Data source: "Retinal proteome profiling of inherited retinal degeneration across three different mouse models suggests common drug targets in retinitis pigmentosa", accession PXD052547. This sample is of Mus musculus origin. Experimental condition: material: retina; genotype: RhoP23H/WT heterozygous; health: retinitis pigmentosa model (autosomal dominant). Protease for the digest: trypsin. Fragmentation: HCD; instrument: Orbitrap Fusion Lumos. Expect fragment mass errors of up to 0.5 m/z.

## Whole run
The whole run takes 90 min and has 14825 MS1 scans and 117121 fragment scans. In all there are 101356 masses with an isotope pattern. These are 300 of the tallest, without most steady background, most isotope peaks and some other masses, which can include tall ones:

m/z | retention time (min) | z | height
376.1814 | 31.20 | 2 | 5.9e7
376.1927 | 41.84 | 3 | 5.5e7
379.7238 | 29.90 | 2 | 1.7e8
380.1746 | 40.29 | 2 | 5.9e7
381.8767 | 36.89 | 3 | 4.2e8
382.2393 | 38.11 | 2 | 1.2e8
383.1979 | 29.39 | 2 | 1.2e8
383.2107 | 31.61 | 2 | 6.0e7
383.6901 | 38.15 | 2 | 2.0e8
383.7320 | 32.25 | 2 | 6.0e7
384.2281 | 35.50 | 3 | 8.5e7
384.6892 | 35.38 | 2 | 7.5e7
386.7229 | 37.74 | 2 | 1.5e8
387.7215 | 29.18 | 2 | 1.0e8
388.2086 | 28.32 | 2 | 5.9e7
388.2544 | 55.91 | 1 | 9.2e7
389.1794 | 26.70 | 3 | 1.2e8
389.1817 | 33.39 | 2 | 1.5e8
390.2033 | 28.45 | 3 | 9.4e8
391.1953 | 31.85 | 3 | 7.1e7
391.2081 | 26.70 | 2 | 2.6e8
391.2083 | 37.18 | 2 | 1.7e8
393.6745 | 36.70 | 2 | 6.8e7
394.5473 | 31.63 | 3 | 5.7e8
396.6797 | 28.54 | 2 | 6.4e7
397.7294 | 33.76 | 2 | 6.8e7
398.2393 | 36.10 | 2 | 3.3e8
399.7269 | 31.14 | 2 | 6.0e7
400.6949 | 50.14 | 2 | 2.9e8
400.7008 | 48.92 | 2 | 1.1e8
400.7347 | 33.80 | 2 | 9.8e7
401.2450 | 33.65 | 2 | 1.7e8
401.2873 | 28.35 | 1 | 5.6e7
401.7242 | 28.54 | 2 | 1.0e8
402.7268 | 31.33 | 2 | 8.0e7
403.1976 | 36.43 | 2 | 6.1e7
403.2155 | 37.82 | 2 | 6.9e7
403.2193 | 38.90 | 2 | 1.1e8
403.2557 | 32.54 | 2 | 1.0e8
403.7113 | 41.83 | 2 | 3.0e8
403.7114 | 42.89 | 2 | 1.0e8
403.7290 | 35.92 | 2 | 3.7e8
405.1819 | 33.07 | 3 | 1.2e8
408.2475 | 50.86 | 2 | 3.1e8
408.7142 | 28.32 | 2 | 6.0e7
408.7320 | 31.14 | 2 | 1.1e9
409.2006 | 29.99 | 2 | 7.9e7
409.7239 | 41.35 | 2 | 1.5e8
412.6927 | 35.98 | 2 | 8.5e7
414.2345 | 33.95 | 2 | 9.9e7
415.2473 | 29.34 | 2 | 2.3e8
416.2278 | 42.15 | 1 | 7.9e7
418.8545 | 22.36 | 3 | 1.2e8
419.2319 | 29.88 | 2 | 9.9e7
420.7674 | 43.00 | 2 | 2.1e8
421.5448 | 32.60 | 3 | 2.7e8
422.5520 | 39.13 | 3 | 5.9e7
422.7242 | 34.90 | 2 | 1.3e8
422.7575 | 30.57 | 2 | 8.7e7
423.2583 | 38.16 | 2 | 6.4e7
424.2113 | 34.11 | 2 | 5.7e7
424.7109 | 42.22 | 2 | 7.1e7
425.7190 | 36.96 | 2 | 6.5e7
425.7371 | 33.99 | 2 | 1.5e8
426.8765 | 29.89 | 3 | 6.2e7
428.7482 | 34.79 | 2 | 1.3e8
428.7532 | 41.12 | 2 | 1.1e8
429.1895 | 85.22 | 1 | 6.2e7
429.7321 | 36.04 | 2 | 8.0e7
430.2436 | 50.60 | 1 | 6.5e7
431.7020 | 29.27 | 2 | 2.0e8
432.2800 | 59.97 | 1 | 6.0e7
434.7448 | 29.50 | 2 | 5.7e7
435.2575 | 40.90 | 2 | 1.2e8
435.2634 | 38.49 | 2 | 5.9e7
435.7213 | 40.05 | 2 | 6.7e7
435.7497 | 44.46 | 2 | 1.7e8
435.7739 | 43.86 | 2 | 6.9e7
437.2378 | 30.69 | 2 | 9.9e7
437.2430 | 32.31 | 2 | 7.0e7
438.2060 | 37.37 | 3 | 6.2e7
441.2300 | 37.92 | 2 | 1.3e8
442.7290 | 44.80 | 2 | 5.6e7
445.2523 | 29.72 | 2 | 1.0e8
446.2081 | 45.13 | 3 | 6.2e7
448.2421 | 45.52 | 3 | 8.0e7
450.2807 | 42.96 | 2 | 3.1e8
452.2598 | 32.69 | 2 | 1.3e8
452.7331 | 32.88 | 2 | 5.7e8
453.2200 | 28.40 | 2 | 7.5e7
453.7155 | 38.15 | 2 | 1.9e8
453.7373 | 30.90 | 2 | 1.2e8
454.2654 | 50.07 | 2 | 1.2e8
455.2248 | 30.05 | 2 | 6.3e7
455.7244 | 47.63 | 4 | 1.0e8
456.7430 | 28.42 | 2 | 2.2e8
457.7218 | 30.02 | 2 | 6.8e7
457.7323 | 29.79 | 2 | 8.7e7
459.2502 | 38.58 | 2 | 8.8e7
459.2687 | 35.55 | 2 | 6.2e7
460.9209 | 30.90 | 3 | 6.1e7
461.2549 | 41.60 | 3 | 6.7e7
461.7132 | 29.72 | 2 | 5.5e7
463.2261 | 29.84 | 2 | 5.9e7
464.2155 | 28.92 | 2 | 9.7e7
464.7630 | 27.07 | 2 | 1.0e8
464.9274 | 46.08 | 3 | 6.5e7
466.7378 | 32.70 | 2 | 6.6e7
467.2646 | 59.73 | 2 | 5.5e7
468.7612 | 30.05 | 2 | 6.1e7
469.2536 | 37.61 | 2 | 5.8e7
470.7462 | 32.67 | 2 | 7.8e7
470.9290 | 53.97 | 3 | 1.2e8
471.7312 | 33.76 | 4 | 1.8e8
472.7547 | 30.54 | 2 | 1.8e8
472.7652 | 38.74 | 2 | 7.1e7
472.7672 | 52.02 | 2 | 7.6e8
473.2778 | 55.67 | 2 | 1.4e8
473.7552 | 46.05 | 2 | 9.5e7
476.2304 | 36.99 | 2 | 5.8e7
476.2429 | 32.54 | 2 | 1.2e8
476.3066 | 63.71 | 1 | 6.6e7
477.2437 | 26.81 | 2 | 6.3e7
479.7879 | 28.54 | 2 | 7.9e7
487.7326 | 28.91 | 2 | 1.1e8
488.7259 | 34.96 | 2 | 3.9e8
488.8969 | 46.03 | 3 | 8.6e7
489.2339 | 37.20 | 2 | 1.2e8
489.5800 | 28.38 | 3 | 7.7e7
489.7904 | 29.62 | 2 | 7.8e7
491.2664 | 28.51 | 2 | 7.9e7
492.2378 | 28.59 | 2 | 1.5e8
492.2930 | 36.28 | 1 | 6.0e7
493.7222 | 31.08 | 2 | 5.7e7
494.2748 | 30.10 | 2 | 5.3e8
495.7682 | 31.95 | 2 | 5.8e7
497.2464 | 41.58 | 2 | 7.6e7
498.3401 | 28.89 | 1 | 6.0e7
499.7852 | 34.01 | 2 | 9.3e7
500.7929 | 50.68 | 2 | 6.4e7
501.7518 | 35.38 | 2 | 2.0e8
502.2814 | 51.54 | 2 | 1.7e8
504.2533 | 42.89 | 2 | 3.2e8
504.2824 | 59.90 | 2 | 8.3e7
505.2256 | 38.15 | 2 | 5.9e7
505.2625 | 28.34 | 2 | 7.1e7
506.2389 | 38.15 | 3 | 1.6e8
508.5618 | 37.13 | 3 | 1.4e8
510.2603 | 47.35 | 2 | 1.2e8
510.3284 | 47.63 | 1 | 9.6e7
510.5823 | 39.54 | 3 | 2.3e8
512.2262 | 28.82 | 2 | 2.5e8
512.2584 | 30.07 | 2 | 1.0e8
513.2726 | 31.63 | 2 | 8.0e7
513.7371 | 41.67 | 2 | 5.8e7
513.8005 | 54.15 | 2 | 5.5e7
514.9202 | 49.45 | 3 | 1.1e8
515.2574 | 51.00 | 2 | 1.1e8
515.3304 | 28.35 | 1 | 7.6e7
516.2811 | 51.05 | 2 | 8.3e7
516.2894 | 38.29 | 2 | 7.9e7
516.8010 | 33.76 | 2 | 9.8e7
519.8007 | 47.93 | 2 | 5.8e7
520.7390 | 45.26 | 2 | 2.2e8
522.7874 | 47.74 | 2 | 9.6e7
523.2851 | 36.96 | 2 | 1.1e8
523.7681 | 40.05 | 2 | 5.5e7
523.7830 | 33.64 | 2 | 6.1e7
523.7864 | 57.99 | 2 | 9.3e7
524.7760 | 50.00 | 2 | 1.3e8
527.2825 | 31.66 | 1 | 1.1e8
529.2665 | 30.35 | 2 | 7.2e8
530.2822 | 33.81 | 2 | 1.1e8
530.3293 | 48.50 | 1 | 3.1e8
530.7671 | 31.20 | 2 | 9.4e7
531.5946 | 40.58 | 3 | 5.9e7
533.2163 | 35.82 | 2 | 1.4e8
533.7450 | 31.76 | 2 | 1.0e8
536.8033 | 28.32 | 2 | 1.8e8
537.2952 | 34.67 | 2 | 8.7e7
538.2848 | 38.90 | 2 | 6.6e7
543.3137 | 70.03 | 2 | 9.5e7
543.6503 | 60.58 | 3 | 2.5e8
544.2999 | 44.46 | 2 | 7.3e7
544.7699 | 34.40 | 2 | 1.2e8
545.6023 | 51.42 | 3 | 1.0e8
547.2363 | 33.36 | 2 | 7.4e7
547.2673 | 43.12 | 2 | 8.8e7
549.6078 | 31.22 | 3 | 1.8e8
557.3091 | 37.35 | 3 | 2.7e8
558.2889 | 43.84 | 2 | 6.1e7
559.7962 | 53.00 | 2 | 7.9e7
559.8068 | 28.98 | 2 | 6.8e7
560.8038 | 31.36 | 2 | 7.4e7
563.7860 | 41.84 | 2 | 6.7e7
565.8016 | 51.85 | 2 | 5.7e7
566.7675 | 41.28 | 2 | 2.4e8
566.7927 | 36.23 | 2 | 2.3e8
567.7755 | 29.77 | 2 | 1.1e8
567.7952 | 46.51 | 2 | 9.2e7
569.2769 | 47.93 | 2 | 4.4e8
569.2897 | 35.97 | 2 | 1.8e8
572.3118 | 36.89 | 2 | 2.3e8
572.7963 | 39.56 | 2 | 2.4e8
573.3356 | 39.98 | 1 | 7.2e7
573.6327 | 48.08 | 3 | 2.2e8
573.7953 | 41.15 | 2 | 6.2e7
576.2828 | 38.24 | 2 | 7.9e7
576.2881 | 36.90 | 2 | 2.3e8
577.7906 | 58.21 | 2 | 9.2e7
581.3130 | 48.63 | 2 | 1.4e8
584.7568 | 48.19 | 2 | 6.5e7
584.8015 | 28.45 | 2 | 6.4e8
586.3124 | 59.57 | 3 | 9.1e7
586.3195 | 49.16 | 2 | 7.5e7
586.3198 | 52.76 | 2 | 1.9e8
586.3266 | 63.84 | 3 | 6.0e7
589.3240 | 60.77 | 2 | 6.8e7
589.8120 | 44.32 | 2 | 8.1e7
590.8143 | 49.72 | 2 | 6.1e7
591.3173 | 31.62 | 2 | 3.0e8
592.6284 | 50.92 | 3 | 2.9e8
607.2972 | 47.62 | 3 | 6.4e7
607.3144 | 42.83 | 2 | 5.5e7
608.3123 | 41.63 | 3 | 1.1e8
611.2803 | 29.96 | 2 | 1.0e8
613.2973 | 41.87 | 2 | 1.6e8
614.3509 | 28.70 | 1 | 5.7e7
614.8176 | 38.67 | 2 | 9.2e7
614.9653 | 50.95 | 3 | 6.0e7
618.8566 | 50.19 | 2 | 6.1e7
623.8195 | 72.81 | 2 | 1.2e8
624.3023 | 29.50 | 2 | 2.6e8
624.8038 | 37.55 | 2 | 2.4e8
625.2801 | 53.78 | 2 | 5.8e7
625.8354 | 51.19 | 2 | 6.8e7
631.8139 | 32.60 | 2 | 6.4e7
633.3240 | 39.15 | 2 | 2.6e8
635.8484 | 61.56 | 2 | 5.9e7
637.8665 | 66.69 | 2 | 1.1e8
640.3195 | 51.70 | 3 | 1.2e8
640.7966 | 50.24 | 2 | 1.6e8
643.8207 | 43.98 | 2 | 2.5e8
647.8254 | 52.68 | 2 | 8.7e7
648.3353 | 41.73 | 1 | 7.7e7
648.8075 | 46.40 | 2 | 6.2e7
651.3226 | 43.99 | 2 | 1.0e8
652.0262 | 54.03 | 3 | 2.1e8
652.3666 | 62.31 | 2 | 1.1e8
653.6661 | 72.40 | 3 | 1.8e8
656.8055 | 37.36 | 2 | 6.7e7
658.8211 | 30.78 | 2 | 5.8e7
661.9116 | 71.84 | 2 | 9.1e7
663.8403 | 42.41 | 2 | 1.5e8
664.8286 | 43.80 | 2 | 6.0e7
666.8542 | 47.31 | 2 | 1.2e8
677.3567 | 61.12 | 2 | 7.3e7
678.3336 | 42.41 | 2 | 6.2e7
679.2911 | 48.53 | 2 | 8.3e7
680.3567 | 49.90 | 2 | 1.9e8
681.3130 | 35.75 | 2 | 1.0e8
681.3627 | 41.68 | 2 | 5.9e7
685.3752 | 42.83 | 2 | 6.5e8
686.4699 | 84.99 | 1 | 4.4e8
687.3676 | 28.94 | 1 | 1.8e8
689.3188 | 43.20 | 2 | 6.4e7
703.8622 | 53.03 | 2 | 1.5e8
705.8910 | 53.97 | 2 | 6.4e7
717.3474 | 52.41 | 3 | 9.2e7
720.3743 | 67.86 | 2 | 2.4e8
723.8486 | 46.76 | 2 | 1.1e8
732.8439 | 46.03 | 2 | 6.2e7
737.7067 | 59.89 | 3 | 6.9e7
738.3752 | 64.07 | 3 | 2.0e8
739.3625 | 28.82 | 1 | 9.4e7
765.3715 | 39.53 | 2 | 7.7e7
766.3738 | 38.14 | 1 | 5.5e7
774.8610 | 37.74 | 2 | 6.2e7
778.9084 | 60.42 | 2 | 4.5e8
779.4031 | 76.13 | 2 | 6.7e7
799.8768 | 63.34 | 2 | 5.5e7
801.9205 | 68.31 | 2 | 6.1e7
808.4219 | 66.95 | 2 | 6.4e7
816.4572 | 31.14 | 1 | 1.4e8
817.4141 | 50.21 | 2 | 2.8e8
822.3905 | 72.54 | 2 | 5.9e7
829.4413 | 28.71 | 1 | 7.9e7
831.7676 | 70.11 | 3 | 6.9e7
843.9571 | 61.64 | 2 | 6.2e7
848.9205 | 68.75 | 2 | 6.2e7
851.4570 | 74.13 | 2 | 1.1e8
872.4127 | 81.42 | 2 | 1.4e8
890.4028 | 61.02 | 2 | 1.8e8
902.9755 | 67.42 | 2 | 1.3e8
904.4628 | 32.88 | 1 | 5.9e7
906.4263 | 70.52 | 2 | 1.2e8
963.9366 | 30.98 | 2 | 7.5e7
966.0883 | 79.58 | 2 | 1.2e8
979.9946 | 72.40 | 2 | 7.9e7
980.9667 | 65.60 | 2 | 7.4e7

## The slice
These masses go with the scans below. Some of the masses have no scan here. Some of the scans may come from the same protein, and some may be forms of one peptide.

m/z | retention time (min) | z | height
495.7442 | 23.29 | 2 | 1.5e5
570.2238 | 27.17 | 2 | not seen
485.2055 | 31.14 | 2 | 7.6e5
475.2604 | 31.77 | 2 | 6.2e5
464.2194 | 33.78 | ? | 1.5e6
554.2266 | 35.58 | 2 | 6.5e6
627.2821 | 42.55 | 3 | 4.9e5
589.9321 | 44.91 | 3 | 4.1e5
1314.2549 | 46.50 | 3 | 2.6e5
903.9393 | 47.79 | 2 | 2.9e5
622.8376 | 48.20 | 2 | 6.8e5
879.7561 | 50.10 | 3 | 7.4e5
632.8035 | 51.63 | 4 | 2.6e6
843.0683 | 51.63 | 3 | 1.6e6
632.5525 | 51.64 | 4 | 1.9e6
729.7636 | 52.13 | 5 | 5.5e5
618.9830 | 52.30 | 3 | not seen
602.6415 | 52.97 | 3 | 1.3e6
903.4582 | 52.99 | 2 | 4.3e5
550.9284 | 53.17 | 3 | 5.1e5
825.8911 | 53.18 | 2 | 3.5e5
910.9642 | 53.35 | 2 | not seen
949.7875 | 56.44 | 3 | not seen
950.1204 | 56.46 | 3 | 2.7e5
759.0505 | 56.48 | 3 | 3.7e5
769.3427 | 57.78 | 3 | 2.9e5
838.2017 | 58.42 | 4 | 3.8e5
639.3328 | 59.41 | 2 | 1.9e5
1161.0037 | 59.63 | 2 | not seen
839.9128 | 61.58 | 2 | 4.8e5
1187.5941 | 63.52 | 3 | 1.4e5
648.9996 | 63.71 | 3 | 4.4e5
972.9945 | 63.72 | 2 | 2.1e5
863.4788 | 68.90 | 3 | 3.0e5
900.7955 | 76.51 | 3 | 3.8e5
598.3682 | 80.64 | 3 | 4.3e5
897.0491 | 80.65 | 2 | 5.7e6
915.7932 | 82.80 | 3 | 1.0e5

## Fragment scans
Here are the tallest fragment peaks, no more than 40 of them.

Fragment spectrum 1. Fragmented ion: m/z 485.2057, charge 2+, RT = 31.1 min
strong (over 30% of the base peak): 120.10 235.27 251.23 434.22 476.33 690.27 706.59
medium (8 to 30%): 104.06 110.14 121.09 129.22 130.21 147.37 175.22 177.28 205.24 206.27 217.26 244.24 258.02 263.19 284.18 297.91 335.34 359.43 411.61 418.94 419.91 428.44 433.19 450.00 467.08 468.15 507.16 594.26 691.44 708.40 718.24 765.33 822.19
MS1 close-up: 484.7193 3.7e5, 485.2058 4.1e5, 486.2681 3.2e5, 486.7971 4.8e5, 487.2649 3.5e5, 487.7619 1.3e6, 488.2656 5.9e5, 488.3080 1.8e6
Ions assigned: y1 = 175.22 | y2 = 335.34 | y3 = 434.22 | y4 = 594.26 | y4(2+) = 297.91 | y5 = 708.40 | y6 = 765.33 | y7 = 822.19 | b2 = 205.24 | b3-18 = 244.24 | a2 = 177.28 | precursor-18(2+) = 476.33
ID: FGGNC[Carbamidomethyl]VC[Carbamidomethyl]R
Chance of being right: 0.98
From: Arf-GAP with SH3 domain, ANK repeat and PH domain-containing protein 2 (Asap2, Q7SIG6)

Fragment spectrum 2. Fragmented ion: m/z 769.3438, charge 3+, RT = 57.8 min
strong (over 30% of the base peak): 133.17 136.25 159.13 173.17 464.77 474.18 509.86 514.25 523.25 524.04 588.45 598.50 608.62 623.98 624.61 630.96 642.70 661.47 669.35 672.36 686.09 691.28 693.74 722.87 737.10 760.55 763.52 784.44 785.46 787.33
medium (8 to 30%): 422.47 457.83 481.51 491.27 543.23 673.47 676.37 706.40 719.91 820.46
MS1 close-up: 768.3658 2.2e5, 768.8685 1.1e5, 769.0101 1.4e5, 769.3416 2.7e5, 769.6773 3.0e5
Ions assigned: -
ID: unassigned

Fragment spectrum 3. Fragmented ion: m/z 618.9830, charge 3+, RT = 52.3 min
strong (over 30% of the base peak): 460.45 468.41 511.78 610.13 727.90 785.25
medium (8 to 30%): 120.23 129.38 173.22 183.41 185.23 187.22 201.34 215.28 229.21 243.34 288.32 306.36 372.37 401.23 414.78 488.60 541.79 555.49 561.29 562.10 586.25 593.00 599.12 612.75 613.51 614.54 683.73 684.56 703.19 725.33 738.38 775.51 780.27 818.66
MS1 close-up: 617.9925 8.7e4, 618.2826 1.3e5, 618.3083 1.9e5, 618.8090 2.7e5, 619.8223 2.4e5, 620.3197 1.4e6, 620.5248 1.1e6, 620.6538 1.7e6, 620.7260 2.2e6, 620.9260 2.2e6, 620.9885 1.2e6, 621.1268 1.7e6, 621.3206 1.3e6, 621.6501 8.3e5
Ions assigned: y3 = 372.37 | y9(2+) = 541.79 | y10(2+) = 599.12 | y14(2+) = 785.25 | b2 = 173.22 | b4 = 401.23 | immonium F = 120.23
ID: GDLDSGLDHLKPSFPQK picked at isotope +1
Chance of being right: 0.30
Not ruled out: GDLDSGLDHLKPSFPQ[Deamidated]K (0.10)
Deamidation and a 13C precursor both add about 1 Da.
From: X-ray repair cross-complementing protein 5 (Xrcc5, P27641), if the peptide is right

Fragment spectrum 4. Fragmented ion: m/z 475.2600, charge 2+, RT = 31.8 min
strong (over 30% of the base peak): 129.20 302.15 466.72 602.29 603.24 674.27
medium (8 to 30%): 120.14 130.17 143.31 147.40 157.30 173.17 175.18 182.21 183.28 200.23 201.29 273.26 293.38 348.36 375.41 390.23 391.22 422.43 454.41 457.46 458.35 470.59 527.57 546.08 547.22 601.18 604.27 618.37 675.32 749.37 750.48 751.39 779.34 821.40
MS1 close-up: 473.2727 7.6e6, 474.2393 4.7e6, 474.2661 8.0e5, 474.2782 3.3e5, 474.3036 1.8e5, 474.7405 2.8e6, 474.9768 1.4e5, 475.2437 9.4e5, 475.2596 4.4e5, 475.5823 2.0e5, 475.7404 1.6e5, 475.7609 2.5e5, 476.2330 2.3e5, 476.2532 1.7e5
Ions assigned: y1 = 175.18 | y5(2+) = 302.15 | y6 = 750.48 | y7 = 821.40 | b2 = 200.23 | b6 = 674.27 | immonium F = 120.14 | b6 iso1 = 675.32 | y6 iso1 = 751.39
ID: QAFVEVTR
Chance of being right: 0.99
From: Kelch-like protein 35 (Klhl35, Q9CZ49)

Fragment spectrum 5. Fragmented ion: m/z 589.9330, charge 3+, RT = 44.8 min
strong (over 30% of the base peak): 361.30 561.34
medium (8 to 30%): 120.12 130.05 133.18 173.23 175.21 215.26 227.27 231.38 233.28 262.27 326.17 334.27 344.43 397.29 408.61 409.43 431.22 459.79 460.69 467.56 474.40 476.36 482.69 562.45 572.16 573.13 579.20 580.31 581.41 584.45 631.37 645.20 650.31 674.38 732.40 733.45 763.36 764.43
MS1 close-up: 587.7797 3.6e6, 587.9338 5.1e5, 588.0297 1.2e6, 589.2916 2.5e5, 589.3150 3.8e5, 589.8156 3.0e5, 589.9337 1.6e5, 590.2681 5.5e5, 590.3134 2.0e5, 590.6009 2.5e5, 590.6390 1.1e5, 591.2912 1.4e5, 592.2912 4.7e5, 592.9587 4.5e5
Ions assigned: y1 = 175.21 | y2 = 262.27 | y3 = 361.30 | y5 = 561.34 | y6 = 674.38 | b2 = 173.23 | b6 = 645.20
ID: GDHTYAEC[Carbamidomethyl]C[Carbamidomethyl]LTVVSR
Chance of being right: 0.99
From: Membrane-associated phosphatidylinositol transfer protein 1 (Pitpnm1, O35954)

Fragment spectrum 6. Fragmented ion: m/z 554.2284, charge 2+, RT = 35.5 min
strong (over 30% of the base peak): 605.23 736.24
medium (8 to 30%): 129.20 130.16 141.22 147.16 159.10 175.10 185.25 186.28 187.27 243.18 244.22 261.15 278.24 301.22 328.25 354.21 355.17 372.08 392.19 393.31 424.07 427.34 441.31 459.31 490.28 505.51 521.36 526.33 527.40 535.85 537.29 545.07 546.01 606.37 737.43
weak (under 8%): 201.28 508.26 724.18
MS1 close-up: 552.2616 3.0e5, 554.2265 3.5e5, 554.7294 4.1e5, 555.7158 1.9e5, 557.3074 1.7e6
Ions assigned: y1 = 147.16 | y2 = 278.24 | y3 = 393.31 | y4 = 508.26 | y5 = 605.23 | y6 = 736.24 | b4 = 372.08 | y1-18 = 129.20 | y2-17 = 261.15 | y4-18 = 490.28 | b4-18 = 354.21 | a2 = 159.10 | y5 iso1 = 606.37 | y6 iso1 = 737.43
ID: ADGQMPDDMK
Chance of being right: 0.99
From: Rhodopsin kinase GRK1 (Grk1, Q9WVL4)

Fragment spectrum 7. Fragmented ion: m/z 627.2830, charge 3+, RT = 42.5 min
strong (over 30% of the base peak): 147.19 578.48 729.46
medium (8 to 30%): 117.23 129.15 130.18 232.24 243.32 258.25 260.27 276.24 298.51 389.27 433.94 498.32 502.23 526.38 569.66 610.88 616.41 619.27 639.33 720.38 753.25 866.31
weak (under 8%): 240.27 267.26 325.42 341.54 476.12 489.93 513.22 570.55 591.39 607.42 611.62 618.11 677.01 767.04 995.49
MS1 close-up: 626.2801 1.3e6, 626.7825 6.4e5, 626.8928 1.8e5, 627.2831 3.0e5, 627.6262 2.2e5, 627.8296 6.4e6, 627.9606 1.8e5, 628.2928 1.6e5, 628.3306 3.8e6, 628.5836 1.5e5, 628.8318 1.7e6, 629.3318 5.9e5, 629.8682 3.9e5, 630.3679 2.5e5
Ions assigned: y1 = 147.19 | y2 = 260.27 | y3 = 389.27 | y6 = 729.46 | y7(2+) = 433.94 | b2 = 276.24 | b14(3+) = 578.48 | y1-18 = 129.15 | y2-17 = 243.32 | y8-18 = 995.49 | y8-18(2+) or b12(3+) = 498.32
ID: C[Carbamidomethyl]DMC[Carbamidomethyl]DKGFHRPSELK
Chance of being right: 0.85

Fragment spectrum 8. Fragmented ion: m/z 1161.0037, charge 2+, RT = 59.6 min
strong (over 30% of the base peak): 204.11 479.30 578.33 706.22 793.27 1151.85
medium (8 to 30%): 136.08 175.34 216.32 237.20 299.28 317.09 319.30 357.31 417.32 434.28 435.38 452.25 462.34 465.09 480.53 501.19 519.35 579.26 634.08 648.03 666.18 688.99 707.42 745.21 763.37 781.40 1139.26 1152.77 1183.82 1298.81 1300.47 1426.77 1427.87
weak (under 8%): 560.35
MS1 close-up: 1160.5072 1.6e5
Ions assigned: y2 = 204.11 | y3 = 319.30 | y4 = 479.30 | y5 = 578.33 | y6 = 706.22 | y7 = 793.27 | y10 = 1183.82 | y11 = 1298.81 | y13 = 1426.77 | b3 = 216.32 | b4 = 317.09 | b7 = 666.18 | b8 = 781.40 | b13 = 1300.47 | y5-18 = 560.35 | b4-18 = 299.28 | b6-18 = 519.35 | b8-18 = 763.37 | a5 = 452.25 | b5-18 or y4-17 = 462.34 | precursor-18(2+) = 1151.85 | immonium Y = 136.08 | y5 iso1 = 579.26 | y6 iso1 = 707.42 | y13 iso1 = 1427.87
ID: TGGTYGEDLGADYNLSQVC[Carbamidomethyl]DGK picked at isotope +1
Chance of being right: 0.90
From: Fatty acid synthase (Fasn, P19096)

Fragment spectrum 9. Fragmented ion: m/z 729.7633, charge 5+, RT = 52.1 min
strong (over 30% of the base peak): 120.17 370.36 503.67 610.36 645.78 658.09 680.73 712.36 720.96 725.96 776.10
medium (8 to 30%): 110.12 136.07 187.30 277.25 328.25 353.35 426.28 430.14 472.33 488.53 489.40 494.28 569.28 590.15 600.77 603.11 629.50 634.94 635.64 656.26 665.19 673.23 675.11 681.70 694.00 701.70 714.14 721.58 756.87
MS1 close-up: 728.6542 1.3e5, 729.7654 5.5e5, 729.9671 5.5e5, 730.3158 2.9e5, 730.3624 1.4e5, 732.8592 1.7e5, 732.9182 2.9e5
Ions assigned: y4 = 426.28 | y6 = 610.36 | y13(2+) = 629.50 | y14(2+) = 694.00 | y19(3+) = 645.78 | y22(3+) = 756.87 | y23(3+) = 776.10 | b3 = 370.36 | b5 = 569.28 | b10(2+) = 603.11 | b18(3+) = 673.23 | b6-17 = 712.36 | precursor-18(5+) = 725.96 | immonium H = 110.12 | immonium F = 120.17 | immonium Y = 136.07
ID: KLQAQC[Carbamidomethyl]QFLSDGYVAHLGQLEAGSHSHAPSGPPR picked at isotope +1
Chance of being right: 0.70
From: Membrane-associated phosphatidylinositol transfer protein 1 (Pitpnm1, O35954), if the peptide is right

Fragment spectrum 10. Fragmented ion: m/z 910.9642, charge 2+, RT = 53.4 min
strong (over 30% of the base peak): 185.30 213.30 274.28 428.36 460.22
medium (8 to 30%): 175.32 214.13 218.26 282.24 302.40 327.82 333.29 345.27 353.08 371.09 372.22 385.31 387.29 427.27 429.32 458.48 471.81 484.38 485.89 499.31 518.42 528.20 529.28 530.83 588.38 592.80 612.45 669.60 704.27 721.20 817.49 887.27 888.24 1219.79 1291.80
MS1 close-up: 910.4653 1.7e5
Ions assigned: y1 = 175.32 | y2 = 274.28 | y4 = 460.22 | y5 = 588.38 | y11 = 1219.79 | b2 = 213.30 | b4 = 427.27 | y3-18 = 385.31 | a2 = 185.30
ID: VLVDSSFGQPTTQGEVR picked at isotope +1
Chance of being right: 0.70
From: Cleavage and polyadenylation specificity factor subunit 1 (Cpsf1, Q9EPU4), if the peptide is right

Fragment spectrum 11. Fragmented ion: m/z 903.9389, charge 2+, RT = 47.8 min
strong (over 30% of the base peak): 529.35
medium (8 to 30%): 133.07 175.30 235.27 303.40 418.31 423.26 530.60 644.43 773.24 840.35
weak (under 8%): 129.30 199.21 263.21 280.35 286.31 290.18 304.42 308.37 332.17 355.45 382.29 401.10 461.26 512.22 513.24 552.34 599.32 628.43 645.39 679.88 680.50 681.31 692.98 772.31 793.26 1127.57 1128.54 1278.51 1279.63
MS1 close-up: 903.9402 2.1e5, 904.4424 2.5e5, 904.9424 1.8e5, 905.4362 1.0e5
Ions assigned: y1 = 175.30 | y2 = 303.40 | y4 = 529.35 | y5 = 644.43 | y9 = 1127.57 | y10(2+) = 628.43 | y11(2+) = 692.98 | y12(2+) = 773.24 | b2 = 263.21 | b3 = 423.26 | b4 = 552.34 | b5 = 680.50 | b6 = 793.26 | b10 = 1278.51 | y2-17 = 286.31 | a2 = 235.27 | y5 iso1 = 645.39 | y9 iso1 = 1128.54
ID: DFC[Carbamidomethyl]EQLLEKDPEKR
Chance of being right: 0.99
From: Rhodopsin kinase GRK1 (Grk1, Q9WVL4)

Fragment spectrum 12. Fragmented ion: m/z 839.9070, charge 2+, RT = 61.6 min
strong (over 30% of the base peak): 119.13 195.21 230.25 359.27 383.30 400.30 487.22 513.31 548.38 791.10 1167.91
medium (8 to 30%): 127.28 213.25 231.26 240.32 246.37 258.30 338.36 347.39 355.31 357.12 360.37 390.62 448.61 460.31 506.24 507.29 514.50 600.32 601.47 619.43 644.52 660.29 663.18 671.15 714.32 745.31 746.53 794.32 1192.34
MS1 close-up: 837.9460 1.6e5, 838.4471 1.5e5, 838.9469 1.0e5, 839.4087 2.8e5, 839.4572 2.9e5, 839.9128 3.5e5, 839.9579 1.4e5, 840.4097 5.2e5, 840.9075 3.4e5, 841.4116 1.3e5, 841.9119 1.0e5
Ions assigned: y2 = 246.37 | y3 = 347.39 | y4 = 460.31 | y6 = 660.29 | y7 = 791.10 | b2 = 230.25 | b3 = 359.27 | b4 = 487.22 | b5 = 600.32 | b6 = 671.15 | b2-17 = 213.25 | b3 iso1 = 360.37
ID: TQEQLASEMAELTAR picked at isotope +1
Chance of being right: 0.85
From: Moesin (Msn, P26041)

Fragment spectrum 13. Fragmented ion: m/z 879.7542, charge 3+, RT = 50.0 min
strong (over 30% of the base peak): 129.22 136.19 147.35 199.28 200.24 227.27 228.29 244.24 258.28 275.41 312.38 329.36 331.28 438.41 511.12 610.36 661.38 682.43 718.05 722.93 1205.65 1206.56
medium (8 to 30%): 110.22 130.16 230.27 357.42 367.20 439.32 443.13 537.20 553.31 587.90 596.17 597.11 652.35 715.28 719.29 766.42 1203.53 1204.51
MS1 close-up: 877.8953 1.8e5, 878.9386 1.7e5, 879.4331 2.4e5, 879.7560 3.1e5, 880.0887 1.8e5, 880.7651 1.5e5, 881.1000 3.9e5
Ions assigned: y1 = 147.35 | y2 = 275.41 | y3 = 438.41 | y4 = 553.31 | y5 = 682.43 | y9 = 1203.53 | b2 = 227.27 | b11(2+) = 661.38 | b12(2+) = 718.05 | y1-18 = 129.22 | b10-18(2+) = 587.90 | b11-18(2+) = 652.35 | b13-18(2+) = 766.42 | a2 = 199.28 | immonium H = 110.22 | immonium Y = 136.19
ID: LLTQ[Deamidated]HENIKNEIDNYEEDYQK
Chance of being right: 0.25
Not ruled out: LLTQHENIKN[Deamidated]EIDNYEEDYQK (0.20); LLTQHENIKNEIDNYEEDYQK picked at isotope +1 (0.15); LLTQHEN[Deamidated]IKNEIDNYEEDYQK (0.10)
From: Spectrin beta chain, non-erythrocytic 1 (Sptbn1, Q62261), if the peptide is right

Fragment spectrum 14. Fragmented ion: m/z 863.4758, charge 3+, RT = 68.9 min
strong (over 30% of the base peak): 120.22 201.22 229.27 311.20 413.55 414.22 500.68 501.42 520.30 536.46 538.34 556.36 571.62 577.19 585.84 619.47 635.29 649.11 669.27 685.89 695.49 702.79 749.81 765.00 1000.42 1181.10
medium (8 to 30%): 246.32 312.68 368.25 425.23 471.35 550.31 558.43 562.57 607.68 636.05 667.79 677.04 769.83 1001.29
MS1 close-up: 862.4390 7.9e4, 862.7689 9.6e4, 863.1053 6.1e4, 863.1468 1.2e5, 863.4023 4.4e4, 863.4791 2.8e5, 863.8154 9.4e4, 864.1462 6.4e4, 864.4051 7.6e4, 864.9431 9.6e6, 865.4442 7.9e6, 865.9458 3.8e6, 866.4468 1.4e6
Ions assigned: -
ID: unassigned

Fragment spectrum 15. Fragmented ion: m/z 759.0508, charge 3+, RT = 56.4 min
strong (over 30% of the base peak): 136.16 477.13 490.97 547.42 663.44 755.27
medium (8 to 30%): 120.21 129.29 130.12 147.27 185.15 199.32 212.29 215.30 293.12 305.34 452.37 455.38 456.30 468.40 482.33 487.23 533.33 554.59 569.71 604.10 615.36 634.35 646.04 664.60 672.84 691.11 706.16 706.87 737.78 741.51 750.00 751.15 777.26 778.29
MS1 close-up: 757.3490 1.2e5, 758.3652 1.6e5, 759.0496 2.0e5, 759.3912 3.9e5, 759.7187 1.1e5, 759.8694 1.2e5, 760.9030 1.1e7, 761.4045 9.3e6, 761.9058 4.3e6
Ions assigned: -
ID: no confident match

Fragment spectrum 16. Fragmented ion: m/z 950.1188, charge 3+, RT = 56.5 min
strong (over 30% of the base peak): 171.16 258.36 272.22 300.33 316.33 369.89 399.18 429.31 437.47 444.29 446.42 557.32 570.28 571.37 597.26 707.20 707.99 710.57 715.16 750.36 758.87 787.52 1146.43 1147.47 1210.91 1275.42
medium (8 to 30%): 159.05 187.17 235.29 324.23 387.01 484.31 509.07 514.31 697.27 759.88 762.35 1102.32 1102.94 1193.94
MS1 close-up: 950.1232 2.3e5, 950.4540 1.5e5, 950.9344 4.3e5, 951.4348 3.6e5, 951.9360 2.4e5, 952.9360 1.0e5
Ions assigned: y6 = 570.28 | y7 = 707.20 | y9(2+) = 484.31 | y11 = 1193.94 | y13(2+) = 710.57 | y14(2+) = 758.87 | y15(2+) = 787.52 | y21(2+) = 1102.32 | y22(2+) = 1146.43 | b2 = 171.16 | b3 = 300.33 | b4 = 429.31 | b5 = 557.32 | b7-18 = 697.27 | a3 = 272.22 | b14(2+) or b7 = 715.16 | y6 iso1 = 571.37
ID: IGEEQSAEDAEDGPPELLFIHGGHTAK picked at isotope +1
Chance of being right: 0.85
From: Histone-binding protein RBBP7 (Rbbp7, Q60973)

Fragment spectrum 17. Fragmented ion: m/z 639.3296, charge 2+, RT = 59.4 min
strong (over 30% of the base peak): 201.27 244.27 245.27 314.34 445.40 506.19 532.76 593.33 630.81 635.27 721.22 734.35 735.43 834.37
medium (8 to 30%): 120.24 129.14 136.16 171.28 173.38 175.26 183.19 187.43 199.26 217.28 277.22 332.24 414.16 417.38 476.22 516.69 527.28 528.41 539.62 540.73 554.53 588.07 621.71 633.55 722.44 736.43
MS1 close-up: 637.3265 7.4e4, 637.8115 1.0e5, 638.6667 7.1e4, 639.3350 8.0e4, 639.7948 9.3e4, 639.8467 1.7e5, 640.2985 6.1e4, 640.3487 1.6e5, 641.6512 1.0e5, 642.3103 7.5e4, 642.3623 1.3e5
Ions assigned: y2 = 244.27 | y4 = 506.19 | y7 = 834.37 | y9(2+) = 554.53 | b2 = 171.28 | y1-18 = 129.14 | immonium F = 120.24
ID: LGIC[Carbamidomethyl]VTQFDPK
Chance of being right: 0.55
From: Selenocysteine-specific elongation factor (Eefsec, Q9JHW4), if the peptide is right

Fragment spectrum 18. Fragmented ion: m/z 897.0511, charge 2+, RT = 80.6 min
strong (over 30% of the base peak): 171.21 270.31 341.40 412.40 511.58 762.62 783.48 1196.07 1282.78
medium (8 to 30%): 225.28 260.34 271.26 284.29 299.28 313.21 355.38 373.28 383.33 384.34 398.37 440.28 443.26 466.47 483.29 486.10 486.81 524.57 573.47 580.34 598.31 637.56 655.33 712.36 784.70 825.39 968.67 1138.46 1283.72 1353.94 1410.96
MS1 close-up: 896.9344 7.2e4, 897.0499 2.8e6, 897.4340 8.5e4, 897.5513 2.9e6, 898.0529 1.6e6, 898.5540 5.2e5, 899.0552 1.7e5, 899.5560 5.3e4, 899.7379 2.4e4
Ions assigned: y2 = 260.34 | y3 = 373.28 | y5 = 573.47 | y7 = 783.48 | y9 = 968.67 | y12 = 1196.07 | y13 = 1282.78 | y14 = 1353.94 | y15 = 1410.96 | y16(2+) = 762.62 | b2 = 171.21 | b3 = 270.31 | b4 = 383.33 | b5 = 440.28 | b6 = 511.58 | b7 = 598.31 | b8 = 655.33 | b9 = 712.36 | b10 = 825.39 | b7-18 = 580.34 | b8-18 = 637.56 | a5 = 412.40 | a6 = 483.29 | a4 or y3-18 = 355.38 | y13 iso1 = 1283.72
ID: VAVLGASGGIGQPLSLLLK
Chance of being right: 0.99
From: Malate dehydrogenase, mitochondrial (Mdh2, P08249)

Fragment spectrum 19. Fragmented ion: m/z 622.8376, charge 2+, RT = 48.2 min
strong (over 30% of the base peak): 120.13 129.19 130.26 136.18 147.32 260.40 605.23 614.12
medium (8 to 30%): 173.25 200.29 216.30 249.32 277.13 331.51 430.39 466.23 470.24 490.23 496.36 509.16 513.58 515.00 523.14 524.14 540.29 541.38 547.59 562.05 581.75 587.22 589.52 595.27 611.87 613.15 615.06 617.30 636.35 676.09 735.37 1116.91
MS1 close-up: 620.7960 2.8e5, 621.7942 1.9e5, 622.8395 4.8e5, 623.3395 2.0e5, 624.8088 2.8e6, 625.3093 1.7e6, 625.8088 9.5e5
Ions assigned: y1 = 147.32 | y2 = 260.40 | y3 = 331.51 | y4 = 430.39 | y9 = 1116.91 | b4 = 466.23 | y1-18 = 129.19 | precursor-18(2+) = 614.12 | immonium Y = 136.18
ID: KYSSWYVALK
Chance of being right: 0.99
From: Fibroblast growth factor 2 (Fgf2, P15655)

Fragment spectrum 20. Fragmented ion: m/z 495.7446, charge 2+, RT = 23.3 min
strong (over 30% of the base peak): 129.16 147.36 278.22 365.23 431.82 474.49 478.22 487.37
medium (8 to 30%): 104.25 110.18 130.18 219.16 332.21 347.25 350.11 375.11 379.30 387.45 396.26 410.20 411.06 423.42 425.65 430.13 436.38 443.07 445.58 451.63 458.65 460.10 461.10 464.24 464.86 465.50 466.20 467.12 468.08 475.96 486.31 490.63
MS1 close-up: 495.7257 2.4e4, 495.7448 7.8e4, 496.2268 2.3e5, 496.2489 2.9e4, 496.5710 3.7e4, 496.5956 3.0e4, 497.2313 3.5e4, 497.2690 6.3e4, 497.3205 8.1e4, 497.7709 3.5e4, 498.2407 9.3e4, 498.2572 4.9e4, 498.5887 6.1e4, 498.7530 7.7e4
Ions assigned: -
ID: not identified

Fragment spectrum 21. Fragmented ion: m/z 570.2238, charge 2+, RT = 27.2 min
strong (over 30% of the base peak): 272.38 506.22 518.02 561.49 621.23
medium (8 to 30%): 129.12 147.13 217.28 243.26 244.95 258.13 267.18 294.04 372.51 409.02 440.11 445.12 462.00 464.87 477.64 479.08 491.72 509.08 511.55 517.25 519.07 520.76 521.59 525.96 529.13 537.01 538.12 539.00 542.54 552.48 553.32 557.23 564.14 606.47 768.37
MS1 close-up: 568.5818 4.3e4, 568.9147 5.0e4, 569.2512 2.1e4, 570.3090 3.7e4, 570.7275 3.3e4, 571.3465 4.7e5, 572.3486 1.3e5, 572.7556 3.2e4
Ions assigned: y1 = 147.13 | y2 = 294.04 | y3 = 409.02 | y5 = 621.23 | y6 = 768.37 | y1-18 = 129.12 | y4-18 = 506.22 | precursor-18(2+) = 561.49
ID: ADGQM[Oxidation]PDDM[Oxidation]K
Chance of being right: 0.99
From: Rhodopsin kinase GRK1 (Grk1, Q9WVL4)

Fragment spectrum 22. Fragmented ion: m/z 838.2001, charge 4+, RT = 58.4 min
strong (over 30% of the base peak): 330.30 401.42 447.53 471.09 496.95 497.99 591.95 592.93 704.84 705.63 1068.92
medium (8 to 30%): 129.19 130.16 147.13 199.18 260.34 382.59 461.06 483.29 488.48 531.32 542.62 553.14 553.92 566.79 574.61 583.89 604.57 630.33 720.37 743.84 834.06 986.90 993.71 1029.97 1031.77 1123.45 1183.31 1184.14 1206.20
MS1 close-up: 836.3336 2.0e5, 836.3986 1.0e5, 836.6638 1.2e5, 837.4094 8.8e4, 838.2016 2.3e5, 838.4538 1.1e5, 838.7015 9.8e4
Ions assigned: y1 = 147.13 | y2 = 260.34 | y8(2+) = 471.09 | b8(2+) = 447.53 | b9(2+) = 496.95 | b13(2+) = 704.84 | y1-17 = 130.16 | a4 = 483.29 | a1 or y1-18 = 129.19
ID: RRPTPATLVLTSDQSSPEIDEDRIPNSLLK picked at isotope +1
Chance of being right: 0.85
From: Protein phosphatase 1 regulatory subunit 1A (Ppp1r1a, Q9ERT9)

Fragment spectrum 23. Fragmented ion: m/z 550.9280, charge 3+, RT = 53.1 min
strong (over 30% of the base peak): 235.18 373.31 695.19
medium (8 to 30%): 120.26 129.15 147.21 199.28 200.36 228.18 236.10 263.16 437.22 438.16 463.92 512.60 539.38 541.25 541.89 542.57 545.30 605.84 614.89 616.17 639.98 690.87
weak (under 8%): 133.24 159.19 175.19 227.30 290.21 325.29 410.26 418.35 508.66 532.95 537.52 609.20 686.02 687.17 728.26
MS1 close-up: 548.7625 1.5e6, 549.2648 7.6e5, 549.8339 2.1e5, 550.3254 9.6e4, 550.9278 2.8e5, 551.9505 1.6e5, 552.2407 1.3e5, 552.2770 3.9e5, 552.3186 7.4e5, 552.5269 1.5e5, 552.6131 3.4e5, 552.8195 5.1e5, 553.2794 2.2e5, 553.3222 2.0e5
Relative to scan 11, the neutral mass is about 156.10 Da lighter. Recurring here: scan 11's b2. Moved by the same mass, divided by the ion's charge: that scan's y2 to 147.21 (y1 here), y4 to 373.31 (y3 here), y11(2+) to 614.89 (y10(2+) here), y12(2+) to 695.19 (y11(2+) here).
Ions assigned: y1 = 147.21 | y3 = 373.31 | y5 = 616.17 | y10(2+) = 614.89 | y11(2+) = 695.19 | y11(3+) = 463.92 | b2 = 263.16 | b10(2+) = 639.98 | y1-18 = 129.15 | y11-18(2+) = 686.02 | a2 = 235.18 | precursor-18(3+) = 545.30 | immonium F = 120.26
ID: DFC[Carbamidomethyl]EQLLEKDPEK
Chance of being right: 0.90
From: Rhodopsin kinase GRK1 (Grk1, Q9WVL4)

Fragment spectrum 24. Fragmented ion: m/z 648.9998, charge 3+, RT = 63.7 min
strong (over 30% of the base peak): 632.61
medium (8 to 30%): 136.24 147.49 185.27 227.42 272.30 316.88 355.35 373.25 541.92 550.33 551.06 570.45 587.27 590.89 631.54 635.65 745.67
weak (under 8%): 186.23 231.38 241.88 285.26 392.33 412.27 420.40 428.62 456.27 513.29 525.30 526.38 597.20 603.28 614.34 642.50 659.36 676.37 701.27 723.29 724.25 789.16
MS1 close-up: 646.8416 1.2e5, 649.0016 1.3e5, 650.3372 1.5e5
Ions assigned: y1 = 147.49 | y3 = 420.40 | y5 = 632.61 | y5(2+) = 316.88 | y9(2+) = 550.33 | y11(2+) = 635.65 | b3 = 285.26 | b4 = 456.27 | b5 = 513.29 | b6 = 676.37 | y6 or y13(2+) = 745.67 | immonium Y = 136.24
ID: ANVK[Carbamyl]GYLGPEQLPDC[Carbamidomethyl]LK
Chance of being right: 0.90
From: Malate dehydrogenase, mitochondrial (Mdh2, P08249)

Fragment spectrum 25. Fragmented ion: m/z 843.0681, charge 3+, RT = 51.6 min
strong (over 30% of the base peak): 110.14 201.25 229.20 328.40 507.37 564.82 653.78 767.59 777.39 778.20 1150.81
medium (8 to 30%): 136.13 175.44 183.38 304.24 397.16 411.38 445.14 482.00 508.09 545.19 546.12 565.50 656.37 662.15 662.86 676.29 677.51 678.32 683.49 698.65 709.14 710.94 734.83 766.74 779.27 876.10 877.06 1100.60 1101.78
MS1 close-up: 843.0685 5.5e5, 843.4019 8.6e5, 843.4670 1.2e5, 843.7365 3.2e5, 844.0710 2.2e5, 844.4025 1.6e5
Ions assigned: y2 = 304.24 | y4 = 545.19 | y5 = 676.29 | y6 = 777.39 | y8(2+) = 507.37 | y10(2+) = 653.78 | y11(2+) = 710.94 | y19(2+) = 1100.60 | b2 = 229.20 | b3 = 328.40 | b16(2+) = 876.10 | a2 = 201.25 | immonium H = 110.14 | immonium Y = 136.13 | y6 iso1 = 778.20
ID: EVVAGSHELGQDYEHVTMLQER
Chance of being right: 0.99
From: Spectrin beta chain, non-erythrocytic 1 (Sptbn1, Q62261)

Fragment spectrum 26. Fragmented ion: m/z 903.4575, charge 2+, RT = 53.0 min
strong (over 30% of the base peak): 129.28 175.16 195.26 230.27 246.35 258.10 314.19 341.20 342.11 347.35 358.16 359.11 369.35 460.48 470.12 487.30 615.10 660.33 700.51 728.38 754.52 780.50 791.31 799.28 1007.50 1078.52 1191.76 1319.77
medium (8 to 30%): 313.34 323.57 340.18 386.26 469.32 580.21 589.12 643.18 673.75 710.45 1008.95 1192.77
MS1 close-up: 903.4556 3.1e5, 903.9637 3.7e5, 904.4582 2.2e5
Ions assigned: y1 = 175.16 | y2 = 246.35 | y3 = 347.35 | y4 = 460.48 | y5 = 589.12 | y6 = 660.33 | y7 = 791.31 | y9 = 1007.50 | y10 = 1078.52 | y11 = 1191.76 | y12 = 1319.77 | b2 = 230.27 | b3 = 358.16 | b4 = 487.30 | b5 = 615.10 | b6 = 728.38 | b7 = 799.28 | b12(2+) = 673.75 | y6-17 = 643.18 | b3-18 = 340.18 | b3-17 = 341.20 | b4-18 = 469.32 | b6-18 = 710.45 | y11 iso1 = 1192.77
ID: KTQEQLASEMAELTAR
Chance of being right: 0.99
From: Moesin (Msn, P26041)

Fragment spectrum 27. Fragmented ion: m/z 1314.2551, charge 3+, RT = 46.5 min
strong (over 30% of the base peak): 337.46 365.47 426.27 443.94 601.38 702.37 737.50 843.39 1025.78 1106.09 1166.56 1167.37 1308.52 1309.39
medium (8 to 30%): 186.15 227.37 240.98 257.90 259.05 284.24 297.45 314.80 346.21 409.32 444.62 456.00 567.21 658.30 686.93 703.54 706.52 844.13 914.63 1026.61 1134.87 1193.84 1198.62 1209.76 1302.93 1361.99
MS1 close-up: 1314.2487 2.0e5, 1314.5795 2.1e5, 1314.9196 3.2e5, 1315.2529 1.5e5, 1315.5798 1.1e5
Ions assigned: y3 = 346.21 | y6 = 601.38 | y7 = 702.37 | y8(2+) = 409.32 | y9 = 914.63 | y13(2+) = 658.30 | y14(2+) = 686.93 | y17(2+) = 843.39 | y21(2+) = 1025.78 | y35(3+) = 1166.56 | y36(3+) = 1209.76 | b2 = 186.15 | b4-18 = 426.27 | b12-18 = 1198.62 | y22(3+) or y15(2+) = 737.50 | precursor-18(3+) = 1308.52 | y7 iso1 = 703.54
ID: QGEEPEGATESTGNQESC[Carbamidomethyl]PPGIPDTGSASRPDTPGTAQK
Chance of being right: 0.90
From: Protein phosphatase 1 regulatory subunit 1A (Ppp1r1a, Q9ERT9)

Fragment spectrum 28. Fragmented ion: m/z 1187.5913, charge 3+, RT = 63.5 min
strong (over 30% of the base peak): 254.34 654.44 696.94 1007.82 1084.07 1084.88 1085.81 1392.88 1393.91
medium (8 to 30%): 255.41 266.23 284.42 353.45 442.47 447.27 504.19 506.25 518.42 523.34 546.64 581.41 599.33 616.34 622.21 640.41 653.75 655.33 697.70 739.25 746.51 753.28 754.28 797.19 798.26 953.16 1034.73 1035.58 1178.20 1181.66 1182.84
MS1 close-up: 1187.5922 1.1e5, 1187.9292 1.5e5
Ions assigned: y2 = 284.42 | y4 = 442.47 | y6 = 654.44 | y7 = 753.28 | y14 = 1392.88 | y14(2+) = 696.94 | b2 = 254.34 | b4 = 506.25 | b8 = 1007.82 | b10(2+) = 581.41 | b19(2+) = 1084.88 | y2-18 = 266.23 | precursor-18(3+) = 1181.66 | y6 iso1 = 655.33 | y7 iso1 = 754.28 | y14 iso1 = 1393.91
ID: RPHDYQPLPGMSENPSVYVPGVVSTVVPDSAHK picked at isotope +1
Chance of being right: 0.40
Not ruled out: RPHDYQPLPGMSEN[Deamidated]PSVYVPGVVSTVVPDSAHK (0.25)
Deamidation and a 13C precursor both add about 1 Da.
From: Splicing factor U2AF 65 kDa subunit (U2af2, P26369), if the peptide is right

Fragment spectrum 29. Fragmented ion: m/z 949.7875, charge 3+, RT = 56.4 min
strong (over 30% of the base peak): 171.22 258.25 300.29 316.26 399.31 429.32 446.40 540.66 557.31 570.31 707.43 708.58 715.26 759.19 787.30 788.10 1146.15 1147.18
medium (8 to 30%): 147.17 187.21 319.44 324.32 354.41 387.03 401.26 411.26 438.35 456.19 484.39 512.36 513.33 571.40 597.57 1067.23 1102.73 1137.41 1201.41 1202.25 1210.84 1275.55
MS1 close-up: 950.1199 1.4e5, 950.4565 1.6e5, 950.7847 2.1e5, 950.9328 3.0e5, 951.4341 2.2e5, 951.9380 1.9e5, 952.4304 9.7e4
Ions assigned: y1 = 147.17 | y3 = 319.44 | y4 = 456.19 | y5 = 513.33 | y6 = 570.31 | y7 = 707.43 | y7(2+) = 354.41 | y9(2+) = 484.39 | y11(2+) = 597.57 | y14(2+) = 759.19 | y15(2+) = 787.30 | y20(2+) = 1067.23 | y21(2+) = 1102.73 | y22(2+) = 1146.15 | b2 = 171.22 | b3 = 300.29 | b4 = 429.32 | b5 = 557.31 | y4-18 = 438.35 | b4-18 = 411.26 | a4 = 401.26 | b14(2+) or b7 = 715.26 | y6 iso1 = 571.40 | y7 iso1 = 708.58
ID: IGEEQSAEDAEDGPPELLFIHGGHTAK
Chance of being right: 0.99
From: Histone-binding protein RBBP7 (Rbbp7, Q60973)

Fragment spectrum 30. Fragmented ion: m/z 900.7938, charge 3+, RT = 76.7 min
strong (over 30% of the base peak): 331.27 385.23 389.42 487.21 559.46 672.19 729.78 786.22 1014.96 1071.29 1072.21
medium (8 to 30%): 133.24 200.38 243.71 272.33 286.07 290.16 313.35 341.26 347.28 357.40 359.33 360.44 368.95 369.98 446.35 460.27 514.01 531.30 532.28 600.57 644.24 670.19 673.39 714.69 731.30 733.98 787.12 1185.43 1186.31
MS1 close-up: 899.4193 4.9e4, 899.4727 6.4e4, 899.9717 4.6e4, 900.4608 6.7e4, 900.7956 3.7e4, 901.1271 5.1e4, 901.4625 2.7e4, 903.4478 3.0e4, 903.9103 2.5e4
Ions assigned: y2 = 272.33 | y4 = 487.21 | y5 = 600.57 | y13(2+) = 786.22 | y18(2+) = 1014.96 | y19(2+) = 1071.29 | y19(3+) = 714.69 | y21(2+) = 1185.43 | b3 = 331.27 | b4 = 460.27 | b5 = 559.46 | b3-18 = 313.35 | a5 = 531.30
ID: LGC[Carbamidomethyl]EVLGVSVDSQFTHLAWINTPR picked at isotope +1
Chance of being right: 0.85
From: Peroxiredoxin-2 (Prdx2, Q61171)

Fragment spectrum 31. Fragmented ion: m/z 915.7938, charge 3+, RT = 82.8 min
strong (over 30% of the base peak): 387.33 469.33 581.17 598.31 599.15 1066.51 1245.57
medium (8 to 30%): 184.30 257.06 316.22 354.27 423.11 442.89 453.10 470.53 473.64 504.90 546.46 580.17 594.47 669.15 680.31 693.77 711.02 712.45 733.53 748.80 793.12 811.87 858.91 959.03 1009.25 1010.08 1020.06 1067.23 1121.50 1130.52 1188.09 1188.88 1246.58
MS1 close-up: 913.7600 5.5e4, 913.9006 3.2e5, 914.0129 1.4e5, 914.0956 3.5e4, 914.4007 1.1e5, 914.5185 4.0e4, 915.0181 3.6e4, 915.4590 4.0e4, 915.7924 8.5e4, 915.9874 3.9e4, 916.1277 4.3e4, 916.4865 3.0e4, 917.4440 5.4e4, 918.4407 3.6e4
Ions assigned: y3 = 387.33 | y10(2+) = 594.47 | y12(2+) = 693.77 | y18(2+) = 1009.25 | y19(3+) = 711.02 | y20(2+) = 1130.52 | y21(2+) = 1188.09 | b2 = 257.06 | b3-17 = 354.27 | b4-17 = 469.33 | b5-17 or y5-17 = 598.31
ID: QQNDELTTLADEAQSLKDEIDVLR picked at isotope +1
Chance of being right: 0.40
Not ruled out: QQN[Deamidated]DELTTLADEAQSLKDEIDVLR (0.20)
From: Protein Hook homolog 3 (Hook3, Q8BUK6), if the peptide is right

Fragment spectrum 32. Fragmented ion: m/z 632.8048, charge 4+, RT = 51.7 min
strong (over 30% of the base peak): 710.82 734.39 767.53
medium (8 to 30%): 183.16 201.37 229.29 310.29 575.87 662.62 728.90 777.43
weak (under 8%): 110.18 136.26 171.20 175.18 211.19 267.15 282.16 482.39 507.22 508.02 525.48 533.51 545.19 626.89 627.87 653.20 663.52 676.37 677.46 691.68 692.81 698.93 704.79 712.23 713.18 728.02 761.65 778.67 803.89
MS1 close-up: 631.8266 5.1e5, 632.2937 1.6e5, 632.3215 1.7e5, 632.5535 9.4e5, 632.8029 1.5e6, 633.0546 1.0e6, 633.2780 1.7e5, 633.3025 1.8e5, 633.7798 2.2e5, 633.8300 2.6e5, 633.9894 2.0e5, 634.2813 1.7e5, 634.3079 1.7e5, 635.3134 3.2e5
Ions assigned: y1 = 175.18 | y5 = 676.37 | y6 = 777.43 | y11(2+) = 710.82 | y16(3+) = 662.62 | y19(3+) = 734.39 | b2 = 229.29 | b2-18 = 211.19 | b3-18 = 310.29 | immonium H = 110.18 | immonium Y = 136.26
ID: EVVAGSHELGQDYEHVTMLQER picked at isotope +1
Chance of being right: 0.90
From: Spectrin beta chain, non-erythrocytic 1 (Sptbn1, Q62261)

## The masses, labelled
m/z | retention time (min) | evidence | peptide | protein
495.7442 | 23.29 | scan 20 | no label | -
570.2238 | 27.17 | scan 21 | ADGQM[Oxidation]PDDM[Oxidation]K | Grk1
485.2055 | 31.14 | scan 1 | FGGNC[Carbamidomethyl]VC[Carbamidomethyl]R | Asap2
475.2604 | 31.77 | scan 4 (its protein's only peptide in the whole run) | QAFVEVTR | Klhl35 (rests on one peptide)
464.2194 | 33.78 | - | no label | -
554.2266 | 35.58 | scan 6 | ADGQMPDDMK | Grk1
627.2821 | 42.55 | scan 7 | C[Carbamidomethyl]DMC[Carbamidomethyl]DKGFHRPSELK | -
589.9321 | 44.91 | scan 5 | GDHTYAEC[Carbamidomethyl]C[Carbamidomethyl]LTVVSR | Pitpnm1
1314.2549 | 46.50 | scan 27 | QGEEPEGATESTGNQESC[Carbamidomethyl]PPGIPDTGSASRPDTPGTAQK | Ppp1r1a
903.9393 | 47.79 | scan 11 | DFC[Carbamidomethyl]EQLLEKDPEKR | Grk1
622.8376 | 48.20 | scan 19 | KYSSWYVALK | Fgf2
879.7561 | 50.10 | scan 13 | LLTQ[Deamidated]HENIKNEIDNYEEDYQK (only a guess) | Sptbn1, if the peptide is right
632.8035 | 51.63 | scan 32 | EVVAGSHELGQDYEHVTMLQER picked at isotope +1 | Sptbn1
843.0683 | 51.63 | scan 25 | EVVAGSHELGQDYEHVTMLQER | Sptbn1
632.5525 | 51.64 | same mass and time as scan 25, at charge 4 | EVVAGSHELGQDYEHVTMLQER | Sptbn1
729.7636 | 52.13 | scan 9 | KLQAQC[Carbamidomethyl]QFLSDGYVAHLGQLEAGSHSHAPSGPPR picked at isotope +1 (uncertain) | Pitpnm1, if the peptide is right
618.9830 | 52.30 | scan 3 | GDLDSGLDHLKPSFPQK picked at isotope +1 (only a guess) | Xrcc5, if the peptide is right
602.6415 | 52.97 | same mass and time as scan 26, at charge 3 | KTQEQLASEMAELTAR | Msn
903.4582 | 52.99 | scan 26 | KTQEQLASEMAELTAR | Msn
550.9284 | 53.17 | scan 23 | DFC[Carbamidomethyl]EQLLEKDPEK | Grk1
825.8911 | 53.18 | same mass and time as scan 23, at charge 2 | DFC[Carbamidomethyl]EQLLEKDPEK | Grk1
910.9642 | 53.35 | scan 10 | VLVDSSFGQPTTQGEVR picked at isotope +1 (uncertain) | Cpsf1, if the peptide is right
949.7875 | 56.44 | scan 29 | IGEEQSAEDAEDGPPELLFIHGGHTAK | Rbbp7
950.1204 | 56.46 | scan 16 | IGEEQSAEDAEDGPPELLFIHGGHTAK picked at isotope +1 | Rbbp7
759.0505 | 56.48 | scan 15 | no label | -
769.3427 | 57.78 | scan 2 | no label | -
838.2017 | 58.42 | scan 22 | RRPTPATLVLTSDQSSPEIDEDRIPNSLLK picked at isotope +1 | Ppp1r1a
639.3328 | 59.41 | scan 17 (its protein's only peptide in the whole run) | LGIC[Carbamidomethyl]VTQFDPK (uncertain) | Eefsec, if the peptide is right (rests on one peptide)
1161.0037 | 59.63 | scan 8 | TGGTYGEDLGADYNLSQVC[Carbamidomethyl]DGK picked at isotope +1 | Fasn
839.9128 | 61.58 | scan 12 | TQEQLASEMAELTAR picked at isotope +1 | Msn
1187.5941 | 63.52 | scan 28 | RPHDYQPLPGMSENPSVYVPGVVSTVVPDSAHK picked at isotope +1 (only a guess) | U2af2, if the peptide is right
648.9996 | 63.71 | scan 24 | ANVK[Carbamyl]GYLGPEQLPDC[Carbamidomethyl]LK | Mdh2
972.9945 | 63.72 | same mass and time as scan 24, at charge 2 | ANVK[Carbamyl]GYLGPEQLPDC[Carbamidomethyl]LK | Mdh2
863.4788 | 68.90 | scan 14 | no label | -
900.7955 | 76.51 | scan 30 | LGC[Carbamidomethyl]EVLGVSVDSQFTHLAWINTPR picked at isotope +1 | Prdx2
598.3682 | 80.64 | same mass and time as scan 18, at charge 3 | VAVLGASGGIGQPLSLLLK | Mdh2
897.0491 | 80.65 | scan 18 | VAVLGASGGIGQPLSLLLK | Mdh2
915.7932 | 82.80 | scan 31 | QQNDELTTLADEAQSLKDEIDVLR picked at isotope +1 (only a guess) | Hook3, if the peptide is right

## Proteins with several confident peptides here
- Scans 6, 11, 21 and 23: 3 peptides of Rhodopsin kinase GRK1 (Grk1, Q9WVL4). These scans cover residues 425-438 and 536-545 of its 564 residues.
- Scans 12 and 26: 2 peptides of Moesin (Msn, P26041). These scans cover residues 412-427 of its 577 residues.
- Scans 18 and 24: 2 peptides of Malate dehydrogenase, mitochondrial (Mdh2, P08249). These scans cover residues 27-45 and 75-91 of its 338 residues.
- Scans 22 and 27: 2 peptides of Protein phosphatase 1 regulatory subunit 1A (Ppp1r1a, Q9ERT9). These scans cover residues 32-61 and 97-135 of its 171 residues.